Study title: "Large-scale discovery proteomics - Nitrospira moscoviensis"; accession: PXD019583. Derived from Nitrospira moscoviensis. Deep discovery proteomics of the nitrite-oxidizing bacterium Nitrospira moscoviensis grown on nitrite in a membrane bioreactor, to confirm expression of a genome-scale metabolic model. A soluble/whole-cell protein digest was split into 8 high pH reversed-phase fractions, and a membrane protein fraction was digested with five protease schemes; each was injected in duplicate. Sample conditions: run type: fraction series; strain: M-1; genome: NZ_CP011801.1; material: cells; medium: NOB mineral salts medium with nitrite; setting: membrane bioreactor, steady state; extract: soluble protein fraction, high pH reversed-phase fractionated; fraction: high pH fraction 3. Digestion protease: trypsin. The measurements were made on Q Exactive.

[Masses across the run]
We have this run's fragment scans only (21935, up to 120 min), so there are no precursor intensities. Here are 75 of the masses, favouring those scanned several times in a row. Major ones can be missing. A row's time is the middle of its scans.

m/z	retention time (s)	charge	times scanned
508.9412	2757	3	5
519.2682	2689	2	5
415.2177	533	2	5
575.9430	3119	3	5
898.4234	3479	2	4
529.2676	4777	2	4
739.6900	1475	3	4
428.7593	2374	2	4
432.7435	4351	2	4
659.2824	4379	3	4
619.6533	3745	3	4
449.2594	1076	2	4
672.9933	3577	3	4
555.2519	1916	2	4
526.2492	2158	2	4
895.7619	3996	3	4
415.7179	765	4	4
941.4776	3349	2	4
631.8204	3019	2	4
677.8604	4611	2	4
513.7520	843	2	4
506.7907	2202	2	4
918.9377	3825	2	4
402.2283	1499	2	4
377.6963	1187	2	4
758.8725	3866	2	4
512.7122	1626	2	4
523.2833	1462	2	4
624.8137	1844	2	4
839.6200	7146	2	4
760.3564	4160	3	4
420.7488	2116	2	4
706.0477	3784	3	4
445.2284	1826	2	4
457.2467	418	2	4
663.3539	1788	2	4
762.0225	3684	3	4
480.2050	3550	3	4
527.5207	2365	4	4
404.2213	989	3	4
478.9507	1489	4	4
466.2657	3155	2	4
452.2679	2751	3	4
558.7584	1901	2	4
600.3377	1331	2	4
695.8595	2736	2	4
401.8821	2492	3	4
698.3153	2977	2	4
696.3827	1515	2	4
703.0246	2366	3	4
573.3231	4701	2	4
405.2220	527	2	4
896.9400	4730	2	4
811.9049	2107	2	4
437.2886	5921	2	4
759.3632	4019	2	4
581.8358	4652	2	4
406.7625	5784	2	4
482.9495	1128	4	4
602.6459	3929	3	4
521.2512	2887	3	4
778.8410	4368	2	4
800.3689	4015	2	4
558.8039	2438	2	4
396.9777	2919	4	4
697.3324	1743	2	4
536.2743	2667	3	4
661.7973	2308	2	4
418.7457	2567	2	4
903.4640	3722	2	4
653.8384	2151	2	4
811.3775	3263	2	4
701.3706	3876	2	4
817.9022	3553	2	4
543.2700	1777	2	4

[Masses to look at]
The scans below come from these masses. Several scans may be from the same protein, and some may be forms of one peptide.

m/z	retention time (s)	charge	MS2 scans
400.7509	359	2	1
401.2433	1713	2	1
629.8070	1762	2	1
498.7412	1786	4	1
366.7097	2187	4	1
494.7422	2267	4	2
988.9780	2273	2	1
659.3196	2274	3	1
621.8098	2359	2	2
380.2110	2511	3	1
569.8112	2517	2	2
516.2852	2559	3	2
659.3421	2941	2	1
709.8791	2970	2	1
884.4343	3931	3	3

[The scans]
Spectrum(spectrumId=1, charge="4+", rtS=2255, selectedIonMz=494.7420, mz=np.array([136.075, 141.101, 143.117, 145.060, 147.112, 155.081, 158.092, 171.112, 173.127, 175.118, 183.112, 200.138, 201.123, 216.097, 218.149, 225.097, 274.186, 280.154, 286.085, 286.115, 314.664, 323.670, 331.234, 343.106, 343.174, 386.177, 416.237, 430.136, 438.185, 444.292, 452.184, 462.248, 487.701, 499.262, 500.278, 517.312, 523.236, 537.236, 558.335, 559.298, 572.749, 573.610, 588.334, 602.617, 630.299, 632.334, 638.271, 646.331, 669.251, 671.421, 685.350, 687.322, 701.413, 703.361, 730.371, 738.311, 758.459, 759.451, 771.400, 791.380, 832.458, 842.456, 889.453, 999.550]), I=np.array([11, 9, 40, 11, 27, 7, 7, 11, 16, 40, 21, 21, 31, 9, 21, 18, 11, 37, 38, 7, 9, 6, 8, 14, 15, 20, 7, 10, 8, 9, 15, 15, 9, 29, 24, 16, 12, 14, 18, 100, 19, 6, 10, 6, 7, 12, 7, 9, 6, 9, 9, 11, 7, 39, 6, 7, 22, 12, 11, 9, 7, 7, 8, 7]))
Proposed peptide: AVSHEEEGPHAMLGAELAK, probability 0.99
Source protein: Ribonuclease Y (rny, A0A0K2GHX4)
Annotated peaks: 147.112 [y1]; 218.149 [y2]; 331.234 [y3]; 588.334 [y6]; 701.413 [y7]; 832.458 [y8]; 791.380 [y15++]; 573.610 [y16+++]; 602.617 [y17+++]; 171.112 [b2]; 537.236 [b10++]; 572.749 [b11++]; 638.271 [b12++]; 200.138 [y2-H2O]; 201.123 [y2-NH3]; 143.117 [a2]

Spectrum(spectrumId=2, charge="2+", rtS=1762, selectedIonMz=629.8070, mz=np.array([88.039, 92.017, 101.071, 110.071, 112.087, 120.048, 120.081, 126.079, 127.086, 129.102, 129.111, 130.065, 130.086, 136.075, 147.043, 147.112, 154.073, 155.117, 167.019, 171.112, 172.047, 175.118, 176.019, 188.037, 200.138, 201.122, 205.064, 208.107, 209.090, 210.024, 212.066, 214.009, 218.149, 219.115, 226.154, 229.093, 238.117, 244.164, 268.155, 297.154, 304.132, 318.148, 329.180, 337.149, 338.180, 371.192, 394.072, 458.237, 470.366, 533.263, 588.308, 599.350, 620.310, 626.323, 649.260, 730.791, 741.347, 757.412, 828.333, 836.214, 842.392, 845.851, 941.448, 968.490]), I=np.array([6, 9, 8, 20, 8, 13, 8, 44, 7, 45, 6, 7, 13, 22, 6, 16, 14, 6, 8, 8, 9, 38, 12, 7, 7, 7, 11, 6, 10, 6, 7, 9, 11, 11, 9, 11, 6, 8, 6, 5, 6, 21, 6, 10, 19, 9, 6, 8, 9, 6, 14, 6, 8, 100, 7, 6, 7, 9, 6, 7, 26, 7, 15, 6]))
Proposed peptide: LGM[Oxidation]VTDPAGPER, probability 0.99
Source protein: Biopolymer transport protein ExbD (exbD, A0A0K2GGM3)
Annotated peaks: 175.118 [y1]; 458.237 [y4]; 626.323 [y6]; 741.347 [y7]; 842.392 [y8]; 171.112 [b2]; 318.148 [b3]; 304.132 [int(GM[Oxidation]V)]; 88.039 [imm D]; 112.087 [imm R-NH3]

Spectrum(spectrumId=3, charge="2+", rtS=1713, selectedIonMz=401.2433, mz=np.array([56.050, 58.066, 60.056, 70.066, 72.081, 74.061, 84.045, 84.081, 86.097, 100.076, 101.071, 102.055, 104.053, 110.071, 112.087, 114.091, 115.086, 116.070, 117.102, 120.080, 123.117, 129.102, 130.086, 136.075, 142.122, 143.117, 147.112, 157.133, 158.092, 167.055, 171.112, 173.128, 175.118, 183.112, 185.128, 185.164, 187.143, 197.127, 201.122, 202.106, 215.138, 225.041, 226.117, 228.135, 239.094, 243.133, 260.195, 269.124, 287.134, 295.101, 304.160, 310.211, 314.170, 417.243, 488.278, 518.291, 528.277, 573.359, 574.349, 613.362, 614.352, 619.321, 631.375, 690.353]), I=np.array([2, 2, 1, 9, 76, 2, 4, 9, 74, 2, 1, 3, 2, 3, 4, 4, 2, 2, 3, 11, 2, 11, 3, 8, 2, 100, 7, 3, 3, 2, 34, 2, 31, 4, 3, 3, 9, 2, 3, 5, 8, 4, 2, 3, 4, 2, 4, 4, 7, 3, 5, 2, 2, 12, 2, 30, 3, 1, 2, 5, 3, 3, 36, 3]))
Proposed peptide: AVLTIER, probability 0.98
Source protein: Biopolymer transport protein ExbD (exbD, A0A0K2GGM3)
Annotated peaks: 175.118 [y1]; 304.160 [y2]; 417.243 [y3]; 518.291 [y4]; 631.375 [y5]; 171.112 [b2]; 158.092 [y1-NH3]; 287.134 [y2-NH3]; 613.362 [y5-H2O]; 614.352 [y5-NH3]; 143.117 [a2]; 187.143 [int(LT-CO)]; 197.127 [int(LT-H2O)]; 215.138 [int(LT)]; 243.133 [int(IE)]; 72.081 [imm V]; 74.061 [imm T]; 84.045 [imm E-H2O]; 86.097 [imm L/I]; 102.055 [imm E]; 112.087 [imm R-NH3]

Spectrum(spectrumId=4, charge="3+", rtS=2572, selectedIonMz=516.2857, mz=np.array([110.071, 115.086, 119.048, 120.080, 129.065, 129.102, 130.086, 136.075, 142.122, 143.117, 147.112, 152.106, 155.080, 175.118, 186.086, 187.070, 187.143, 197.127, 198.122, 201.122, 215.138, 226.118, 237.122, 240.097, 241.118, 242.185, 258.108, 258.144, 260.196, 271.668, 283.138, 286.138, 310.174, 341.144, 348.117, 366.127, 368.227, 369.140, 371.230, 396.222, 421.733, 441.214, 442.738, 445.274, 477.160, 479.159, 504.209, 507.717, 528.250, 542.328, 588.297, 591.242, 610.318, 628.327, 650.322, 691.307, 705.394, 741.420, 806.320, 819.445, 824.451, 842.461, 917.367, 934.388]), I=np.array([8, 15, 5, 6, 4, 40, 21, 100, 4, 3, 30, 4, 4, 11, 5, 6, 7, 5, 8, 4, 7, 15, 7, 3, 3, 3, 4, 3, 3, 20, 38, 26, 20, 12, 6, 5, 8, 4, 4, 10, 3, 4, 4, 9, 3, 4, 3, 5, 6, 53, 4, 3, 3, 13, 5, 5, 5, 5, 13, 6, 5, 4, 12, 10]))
Proposed peptide: KIEQELTYPGQIK, probability 0.99
Source protein: Ribonuclease Y (rny, A0A0K2GHX4)
Annotated peaks: 147.112 [y1]; 260.196 [y2]; 445.274 [y4]; 542.328 [y5]; 271.668 [y5++]; 705.394 [y6]; 242.185 [b2]; 371.230 [b3]; 628.327 [b5]; 741.420 [b6]; 842.461 [b7]; 421.733 [b7++]; 129.102 [y1-H2O]; 130.086 [y1-NH3]; 610.318 [b5-H2O]; 824.451 [b7-H2O]; 155.080 [int(PG)]; 186.086 [int(GQ)]; 187.143 [int(LT-CO)]; 197.127 [int(LT-H2O)]; 215.138 [int(LT)]; 240.097 [int(EQ-H2O)]; 258.108 [int(EQ)]; 283.138 [int(PGQ)]; 396.222 [int(PGQI)]; 136.075 [imm Y]

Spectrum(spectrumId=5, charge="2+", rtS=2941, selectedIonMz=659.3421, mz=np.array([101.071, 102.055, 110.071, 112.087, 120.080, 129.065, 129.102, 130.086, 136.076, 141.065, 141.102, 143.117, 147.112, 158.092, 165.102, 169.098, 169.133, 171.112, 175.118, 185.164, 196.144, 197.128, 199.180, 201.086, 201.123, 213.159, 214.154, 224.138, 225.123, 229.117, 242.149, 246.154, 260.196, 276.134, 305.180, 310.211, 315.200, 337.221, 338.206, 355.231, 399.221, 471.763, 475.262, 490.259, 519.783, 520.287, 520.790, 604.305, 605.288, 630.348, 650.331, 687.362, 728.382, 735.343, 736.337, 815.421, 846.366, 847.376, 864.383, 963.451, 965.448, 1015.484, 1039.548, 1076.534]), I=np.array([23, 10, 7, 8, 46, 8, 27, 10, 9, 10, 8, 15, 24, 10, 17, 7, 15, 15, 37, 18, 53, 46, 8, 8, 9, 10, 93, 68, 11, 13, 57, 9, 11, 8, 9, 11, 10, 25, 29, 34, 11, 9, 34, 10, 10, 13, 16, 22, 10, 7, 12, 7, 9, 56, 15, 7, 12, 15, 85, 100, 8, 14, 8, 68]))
Proposed peptide: QLIVEMETQAR, probability 0.99
Source protein: Ribonuclease Y (rny, A0A0K2GHX4)
Annotated peaks: 175.118 [y1]; 246.154 [y2]; 475.262 [y4]; 604.305 [y5]; 735.343 [y6]; 864.383 [y7]; 963.451 [y8]; 1076.534 [y9]; 242.149 [b2]; 355.231 [b3]; 158.092 [y1-NH3]; 846.366 [y7-H2O]; 224.138 [b2-H2O]; 225.123 [b2-NH3]; 337.221 [b3-H2O]; 338.206 [b3-NH3]; 101.071 [a1]; 214.154 [a2]; 650.331 [parent-H2O++]; 185.164 [int(IV-CO)]; 201.123 [int(VE-CO)]; 213.159 [int(IV)]; 229.117 [int(VE)]; 102.055 [imm E]; 112.087 [imm R-NH3]

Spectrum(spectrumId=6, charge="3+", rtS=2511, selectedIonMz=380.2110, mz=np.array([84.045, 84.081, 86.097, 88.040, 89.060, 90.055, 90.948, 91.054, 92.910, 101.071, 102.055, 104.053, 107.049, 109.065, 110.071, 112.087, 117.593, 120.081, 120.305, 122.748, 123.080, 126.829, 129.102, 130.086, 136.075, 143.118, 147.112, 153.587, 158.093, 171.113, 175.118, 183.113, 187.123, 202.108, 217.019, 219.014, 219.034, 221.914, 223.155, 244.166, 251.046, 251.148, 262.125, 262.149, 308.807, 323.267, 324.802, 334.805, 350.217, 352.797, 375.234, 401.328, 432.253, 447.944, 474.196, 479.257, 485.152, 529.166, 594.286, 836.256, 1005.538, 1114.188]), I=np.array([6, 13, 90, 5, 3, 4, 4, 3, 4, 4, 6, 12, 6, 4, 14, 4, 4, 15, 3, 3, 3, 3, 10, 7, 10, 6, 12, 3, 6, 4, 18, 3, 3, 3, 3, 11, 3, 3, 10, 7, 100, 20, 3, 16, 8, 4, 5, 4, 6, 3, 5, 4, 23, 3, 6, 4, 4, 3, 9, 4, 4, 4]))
Proposed peptide: HLVEDLGLSR, probability 0.99
Source protein: Saccharopine dehydrogenase (NITMOv2_4412, A0A0K2GJI1)
Annotated peaks: 175.118 [y1]; 262.149 [y2]; 375.234 [y3]; 432.253 [y4]; 251.148 [b2]; 350.217 [b3]; 479.257 [b4]; 594.286 [b5]; 158.093 [y1-NH3]; 223.155 [a2]; 84.045 [imm E-H2O]; 86.097 [imm L/I]; 88.040 [imm D]; 102.055 [imm E]; 110.071 [imm H]; 112.087 [imm R-NH3]

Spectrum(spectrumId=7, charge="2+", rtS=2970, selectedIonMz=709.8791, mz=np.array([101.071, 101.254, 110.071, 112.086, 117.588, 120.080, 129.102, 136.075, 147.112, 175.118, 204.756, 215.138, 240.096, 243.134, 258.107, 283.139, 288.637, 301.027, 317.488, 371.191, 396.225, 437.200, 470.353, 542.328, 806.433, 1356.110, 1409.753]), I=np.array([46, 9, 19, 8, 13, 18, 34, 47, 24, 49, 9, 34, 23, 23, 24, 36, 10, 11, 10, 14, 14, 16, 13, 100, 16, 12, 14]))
Compared with scan 4, the neutral mass is about 128.09 Da lighter. Shared peaks include that scan's y1 and y5. Shifted by that mass: scan 4's b3 to 243.134 (b2 here).
Proposed peptide: IEQELTYPGQIK, probability 0.80
Source protein: Ribonuclease Y (rny, A0A0K2GHX4), if the peptide is right
Annotated peaks: 147.112 [y1]; 542.328 [y5]; 806.433 [y7]; 243.134 [b2]; 371.191 [b3]; 129.102 [y1-H2O]; 215.138 [a2]; 283.139 [int(PGQ)]; 396.225 [int(PGQI)]; 101.071 [imm Q]; 136.075 [imm Y]

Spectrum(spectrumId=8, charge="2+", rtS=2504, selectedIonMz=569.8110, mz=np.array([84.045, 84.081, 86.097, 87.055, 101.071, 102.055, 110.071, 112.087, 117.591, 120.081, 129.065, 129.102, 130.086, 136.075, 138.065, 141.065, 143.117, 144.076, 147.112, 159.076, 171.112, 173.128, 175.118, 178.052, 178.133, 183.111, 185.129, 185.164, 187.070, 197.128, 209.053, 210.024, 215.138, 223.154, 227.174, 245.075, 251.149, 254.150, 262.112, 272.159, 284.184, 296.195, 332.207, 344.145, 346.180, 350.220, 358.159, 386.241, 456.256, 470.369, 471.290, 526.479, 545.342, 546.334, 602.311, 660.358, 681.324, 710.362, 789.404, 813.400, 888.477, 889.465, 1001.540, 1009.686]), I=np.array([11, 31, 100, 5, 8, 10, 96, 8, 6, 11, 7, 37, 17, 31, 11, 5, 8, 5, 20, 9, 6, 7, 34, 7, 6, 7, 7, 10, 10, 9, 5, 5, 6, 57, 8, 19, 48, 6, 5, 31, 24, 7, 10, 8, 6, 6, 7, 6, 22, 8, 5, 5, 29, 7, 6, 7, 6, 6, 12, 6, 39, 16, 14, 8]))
The same neutral mass as scan 6, in a different charge state and at about the same time. Shared peaks include that scan's b2, b3 and y1.
Proposed peptide: HLVEDLGLSR, probability 0.99
Source protein: Saccharopine dehydrogenase (NITMOv2_4412, A0A0K2GJI1)
Annotated peaks: 175.118 [y1]; 545.342 [y5]; 660.358 [y6]; 789.404 [y7]; 888.477 [y8]; 251.149 [b2]; 350.220 [b3]; 332.207 [b3-H2O]; 223.154 [a2]; 143.117 [int(LG-CO)]; 171.112 [int(LG)]; 245.075 [int(ED)]; 344.145 [int(VED)]; 358.159 [int(EDL)]; 84.045 [imm E-H2O]; 86.097 [imm L/I]; 102.055 [imm E]; 110.071 [imm H]; 112.087 [imm R-NH3]

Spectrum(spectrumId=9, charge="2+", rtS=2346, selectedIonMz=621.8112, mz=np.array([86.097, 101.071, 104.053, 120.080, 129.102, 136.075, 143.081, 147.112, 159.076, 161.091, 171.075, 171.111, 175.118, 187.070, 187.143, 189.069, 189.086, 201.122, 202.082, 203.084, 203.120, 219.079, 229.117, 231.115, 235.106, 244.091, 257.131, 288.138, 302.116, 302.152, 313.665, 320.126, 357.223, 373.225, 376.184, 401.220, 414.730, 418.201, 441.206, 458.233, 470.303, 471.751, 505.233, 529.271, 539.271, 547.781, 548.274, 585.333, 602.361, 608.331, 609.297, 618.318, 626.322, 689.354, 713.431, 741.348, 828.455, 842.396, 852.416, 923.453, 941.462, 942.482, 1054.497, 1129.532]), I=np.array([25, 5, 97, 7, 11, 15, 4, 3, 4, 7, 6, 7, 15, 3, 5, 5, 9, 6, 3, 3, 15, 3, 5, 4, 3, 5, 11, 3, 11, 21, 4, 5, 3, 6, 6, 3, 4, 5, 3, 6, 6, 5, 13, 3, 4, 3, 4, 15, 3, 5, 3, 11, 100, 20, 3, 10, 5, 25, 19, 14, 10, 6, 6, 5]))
Relative to scan 2, this peptide measures about 15.99 Da lighter. Shared peaks include that scan's b2, y1, y4, y6 and y7. Shifted by that mass: scan 2's b3 to 302.152.
Proposed peptide: LGMVTDPAGPER, probability 0.99
Source protein: Biopolymer transport protein ExbD (exbD, A0A0K2GGM3)
Annotated peaks: 175.118 [y1]; 458.233 [y4]; 529.271 [y5]; 626.322 [y6]; 313.665 [y6++]; 741.348 [y7]; 941.462 [y9]; 1129.532 [y11]; 171.111 [b2]; 302.152 [b3]; 401.220 [b4]; 842.396 [b9]; 441.206 [y4-NH3]; 609.297 [y6-NH3]; 923.453 [y9-H2O]; 1054.497 [y10-H2O]; 373.225 [a4]; 189.069 [int(GM)]; 201.122 [int(VT)]; 203.120 [int(MV-CO)]; 231.115 [int(MV)]; 288.138 [int(GMV)]; 86.097 [imm L/I]; 104.053 [imm M]

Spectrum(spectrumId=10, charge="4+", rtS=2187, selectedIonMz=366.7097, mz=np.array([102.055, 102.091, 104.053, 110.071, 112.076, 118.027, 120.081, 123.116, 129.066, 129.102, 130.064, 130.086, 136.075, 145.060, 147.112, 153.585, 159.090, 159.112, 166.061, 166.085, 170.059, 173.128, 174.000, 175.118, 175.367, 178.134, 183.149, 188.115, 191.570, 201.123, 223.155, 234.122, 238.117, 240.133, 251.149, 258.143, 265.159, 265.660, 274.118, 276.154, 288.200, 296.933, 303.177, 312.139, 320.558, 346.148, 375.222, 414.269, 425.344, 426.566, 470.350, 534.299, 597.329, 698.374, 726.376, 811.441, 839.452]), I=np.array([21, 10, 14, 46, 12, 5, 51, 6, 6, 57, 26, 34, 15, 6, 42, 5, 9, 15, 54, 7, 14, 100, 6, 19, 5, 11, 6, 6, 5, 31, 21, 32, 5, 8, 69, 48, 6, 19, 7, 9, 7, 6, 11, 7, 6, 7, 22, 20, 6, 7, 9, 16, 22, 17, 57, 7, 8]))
Proposed peptide: IHPTRIEEIVEK, probability 0.90
Source protein: Ribonuclease Y (rny, A0A0K2GHX4)
Annotated peaks: 147.112 [y1]; 276.154 [y2]; 375.222 [y3]; 188.115 [y3++]; 251.149 [b2]; 303.177 [b5++]; 129.102 [y1-H2O]; 130.086 [y1-NH3]; 258.143 [y2-H2O]; 223.155 [a2]; 597.329 [int(PTRIE)]; 726.376 [int(PTRIEE)]; 102.055 [imm E]; 110.071 [imm H]

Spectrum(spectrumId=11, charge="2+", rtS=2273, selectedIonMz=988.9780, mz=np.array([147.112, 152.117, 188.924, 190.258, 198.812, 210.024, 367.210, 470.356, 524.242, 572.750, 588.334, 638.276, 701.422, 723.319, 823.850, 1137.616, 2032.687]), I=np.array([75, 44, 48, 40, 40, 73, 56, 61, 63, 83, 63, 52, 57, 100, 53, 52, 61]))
Proposed peptide: AVSHEEEGPHAMLGAELAK as its M+1 isotope, probability 0.90
Source protein: Ribonuclease Y (rny, A0A0K2GHX4)
Annotated peaks: 147.112 [y1]; 588.334 [y6]; 701.422 [y7]; 1137.616 [y11]; 524.242 [b5]; 572.750 [b11++]; 638.276 [b12++]; 723.319 [b14++]

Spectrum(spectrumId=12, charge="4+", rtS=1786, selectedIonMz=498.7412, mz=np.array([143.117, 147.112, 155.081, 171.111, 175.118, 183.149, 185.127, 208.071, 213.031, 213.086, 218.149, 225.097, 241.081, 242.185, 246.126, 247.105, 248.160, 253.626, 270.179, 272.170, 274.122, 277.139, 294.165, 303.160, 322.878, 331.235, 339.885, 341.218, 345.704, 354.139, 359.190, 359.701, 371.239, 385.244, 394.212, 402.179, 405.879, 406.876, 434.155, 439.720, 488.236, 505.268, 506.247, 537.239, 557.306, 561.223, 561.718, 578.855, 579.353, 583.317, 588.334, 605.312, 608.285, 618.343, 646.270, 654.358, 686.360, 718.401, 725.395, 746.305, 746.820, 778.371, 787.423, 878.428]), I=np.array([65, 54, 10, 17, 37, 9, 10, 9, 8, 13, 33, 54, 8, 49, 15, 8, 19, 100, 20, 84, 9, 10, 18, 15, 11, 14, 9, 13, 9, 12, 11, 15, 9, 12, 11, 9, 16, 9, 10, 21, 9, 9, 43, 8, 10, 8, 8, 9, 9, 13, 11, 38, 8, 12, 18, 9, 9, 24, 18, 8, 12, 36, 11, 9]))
Relative to scan 1, this peptide measures about 16.00 Da heavier. The peaks in common include that scan's b2, b10++, y1, y2, y3 and y6. Shifted by that mass, divided by the ion's charge: scan 1's b12++ to 646.270.
Proposed peptide: AVSHEEEGPHAM[Oxidation]LGAELAK, probability 0.90
Source protein: Ribonuclease Y (rny, A0A0K2GHX4)
Annotated peaks: 147.112 [y1]; 218.149 [y2]; 331.235 [y3]; 588.334 [y6]; 171.111 [b2]; 537.239 [b10++]; 646.270 [b12++]; 143.117 [a2]; 354.139 [int(SHE)]

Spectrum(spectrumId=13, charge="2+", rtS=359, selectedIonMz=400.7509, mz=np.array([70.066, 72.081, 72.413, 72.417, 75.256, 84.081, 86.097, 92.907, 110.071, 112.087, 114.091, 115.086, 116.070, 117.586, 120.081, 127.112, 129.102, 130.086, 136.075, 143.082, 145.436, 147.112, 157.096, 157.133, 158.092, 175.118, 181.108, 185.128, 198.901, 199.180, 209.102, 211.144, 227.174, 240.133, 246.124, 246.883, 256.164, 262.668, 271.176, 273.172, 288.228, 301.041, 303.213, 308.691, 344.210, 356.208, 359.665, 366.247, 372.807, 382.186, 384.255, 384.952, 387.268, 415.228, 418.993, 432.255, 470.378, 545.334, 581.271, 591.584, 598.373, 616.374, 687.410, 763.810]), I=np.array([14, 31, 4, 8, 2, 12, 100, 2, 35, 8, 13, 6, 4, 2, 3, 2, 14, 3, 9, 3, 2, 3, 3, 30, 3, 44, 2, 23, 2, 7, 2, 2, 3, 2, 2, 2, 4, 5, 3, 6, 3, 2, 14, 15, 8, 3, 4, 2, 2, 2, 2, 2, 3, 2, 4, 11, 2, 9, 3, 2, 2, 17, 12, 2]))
Proposed peptide: LAALEKR, probability 0.99
Source protein: Ribonuclease Y (rny, A0A0K2GHX4)
Annotated peaks: 175.118 [y1]; 303.213 [y2]; 432.255 [y3]; 545.334 [y4]; 273.172 [y4++]; 616.374 [y5]; 308.691 [y5++]; 687.410 [y6]; 344.210 [y6++]; 185.128 [b2]; 256.164 [b3]; 158.092 [y1-NH3]; 415.228 [y3-NH3]; 157.133 [a2]; 115.086 [int(AA-CO)]; 143.082 [int(AA)]; 84.081 [imm K-NH3]; 86.097 [imm L/I]; 112.087 [imm R-NH3]

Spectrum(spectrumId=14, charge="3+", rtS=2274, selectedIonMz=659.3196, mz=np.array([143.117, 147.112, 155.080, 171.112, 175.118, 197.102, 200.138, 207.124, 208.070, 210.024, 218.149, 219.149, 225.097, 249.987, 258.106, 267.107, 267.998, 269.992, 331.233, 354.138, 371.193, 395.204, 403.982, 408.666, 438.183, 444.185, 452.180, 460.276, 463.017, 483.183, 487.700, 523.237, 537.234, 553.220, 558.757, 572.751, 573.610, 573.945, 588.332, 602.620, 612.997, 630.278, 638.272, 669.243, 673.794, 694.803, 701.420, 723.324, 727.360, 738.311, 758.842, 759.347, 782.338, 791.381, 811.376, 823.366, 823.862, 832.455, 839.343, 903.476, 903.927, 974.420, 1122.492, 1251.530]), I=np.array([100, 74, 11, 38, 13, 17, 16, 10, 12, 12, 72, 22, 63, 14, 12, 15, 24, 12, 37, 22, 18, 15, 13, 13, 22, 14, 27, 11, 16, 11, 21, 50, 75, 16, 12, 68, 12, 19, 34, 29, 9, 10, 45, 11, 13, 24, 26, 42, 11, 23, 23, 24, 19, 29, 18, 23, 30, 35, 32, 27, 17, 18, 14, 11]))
The same neutral mass as scan 1, at another charge and at about the same time. Shared peaks include scan 1's y2, y3, y6, y7, y8, y15++, y16+++ and y17+++.
Proposed peptide: AVSHEEEGPHAMLGAELAK, probability 0.99
Source protein: Ribonuclease Y (rny, A0A0K2GHX4)
Annotated peaks: 147.112 [y1]; 218.149 [y2]; 331.233 [y3]; 460.276 [y4]; 588.332 [y6]; 701.420 [y7]; 832.455 [y8]; 791.381 [y15++]; 573.610 [y16+++]; 602.620 [y17+++]; 171.112 [b2]; 395.204 [b4]; 839.343 [b8]; 537.234 [b10++]; 572.751 [b11++]; 638.272 [b12++]; 723.324 [b14++]; 758.842 [b15++]; 823.366 [b16++]; 200.138 [y2-H2O]; 143.117 [a2]; 155.080 [int(GP)]; 197.102 [int(SH-CO)]; 225.097 [int(SH)]; 258.106 [int(GAE)]; 267.107 [int(HE)]; 354.138 [int(SHE)]; 371.193 [int(LGAE)]; 483.183 [int(SHEE)]; 573.945 [y16+++ isotope]; 759.347 [b15++ isotope]; 823.862 [b16++ isotope]

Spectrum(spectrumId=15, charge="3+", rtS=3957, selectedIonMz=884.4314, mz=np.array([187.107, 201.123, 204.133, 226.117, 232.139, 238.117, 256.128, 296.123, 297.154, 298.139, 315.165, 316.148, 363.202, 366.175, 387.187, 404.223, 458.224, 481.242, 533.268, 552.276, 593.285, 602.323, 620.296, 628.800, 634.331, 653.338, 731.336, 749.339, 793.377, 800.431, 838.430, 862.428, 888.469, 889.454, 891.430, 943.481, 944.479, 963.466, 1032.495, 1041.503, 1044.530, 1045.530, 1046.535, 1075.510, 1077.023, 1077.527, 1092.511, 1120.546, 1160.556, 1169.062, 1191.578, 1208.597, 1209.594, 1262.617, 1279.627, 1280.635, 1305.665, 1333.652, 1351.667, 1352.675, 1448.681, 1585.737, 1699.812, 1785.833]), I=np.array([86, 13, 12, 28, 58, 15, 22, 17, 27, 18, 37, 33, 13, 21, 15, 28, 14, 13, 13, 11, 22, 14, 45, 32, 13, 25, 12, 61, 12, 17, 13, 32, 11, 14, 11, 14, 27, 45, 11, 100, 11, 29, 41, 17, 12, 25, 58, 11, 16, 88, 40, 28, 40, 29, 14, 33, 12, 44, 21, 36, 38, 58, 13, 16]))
Proposed peptide: SVQPSAPQASIHDAAVETIESESAAR, probability 0.99
Source protein: DNA polymerase I (polA, A0A0K2GIU7)
Annotated peaks: 404.223 [y4]; 533.268 [y5]; 620.296 [y6]; 749.339 [y7]; 862.428 [y8]; 963.466 [y9]; 1092.511 [y10]; 1191.578 [y11]; 1262.617 [y12]; 1333.652 [y13]; 1448.681 [y14]; 1585.737 [y15]; 793.377 [y15++]; 1041.503 [y20++]; 1077.023 [y21++]; 1120.546 [y22++]; 1169.062 [y23++]; 187.107 [b2]; 315.165 [b3]; 1032.495 [y20-H2O++]; 1160.556 [y23-NH3++]; 297.154 [b3-H2O]; 298.139 [b3-NH3]; 481.242 [b5-H2O]; 552.276 [b6-H2O]; 201.123 [int(SI)]; 226.117 [int(QP)]; 238.117 [int(PSA-H2O)]; 256.128 [int(PSA)]; 366.175 [int(IHD)]; 634.331 [int(PQASIH)]; 1077.527 [y21++ isotope]

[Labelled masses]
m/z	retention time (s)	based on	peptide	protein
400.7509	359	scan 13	LAALEKR	rny
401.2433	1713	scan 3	AVLTIER	exbD
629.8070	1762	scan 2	LGM[Oxidation]VTDPAGPER	exbD
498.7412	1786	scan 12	AVSHEEEGPHAM[Oxidation]LGAELAK	rny
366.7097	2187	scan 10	IHPTRIEEIVEK	rny
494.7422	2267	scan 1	AVSHEEEGPHAMLGAELAK	rny
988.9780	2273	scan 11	AVSHEEEGPHAMLGAELAK as its M+1 isotope	rny
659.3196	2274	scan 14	AVSHEEEGPHAMLGAELAK	rny
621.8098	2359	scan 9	LGMVTDPAGPER	exbD
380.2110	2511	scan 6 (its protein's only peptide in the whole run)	HLVEDLGLSR	Saccharopine dehydrogenase (A0A0K2GJI1) (rests on one peptide)
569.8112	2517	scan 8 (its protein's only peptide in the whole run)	HLVEDLGLSR	Saccharopine dehydrogenase (A0A0K2GJI1) (rests on one peptide)
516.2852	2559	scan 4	KIEQELTYPGQIK	rny
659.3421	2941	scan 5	QLIVEMETQAR	rny
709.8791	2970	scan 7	IEQELTYPGQIK (uncertain)	rny, if the peptide is right
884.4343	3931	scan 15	SVQPSAPQASIHDAAVETIESESAAR	polA

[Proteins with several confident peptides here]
- Scans 1, 4, 5, 10, 11, 12, 13 and 14: 5 peptides of Ribonuclease Y (rny, A0A0K2GHX4). These scans cover residues 115-121, 171-181, 292-303, 386-404 and 507-519 of its 533 residues. Scan 7 may belong here too.
- Scans 2, 3 and 9: 2 peptides of Biopolymer transport protein ExbD (exbD, A0A0K2GGM3). These scans cover residues 59-65 and 125-136 of its 147 residues.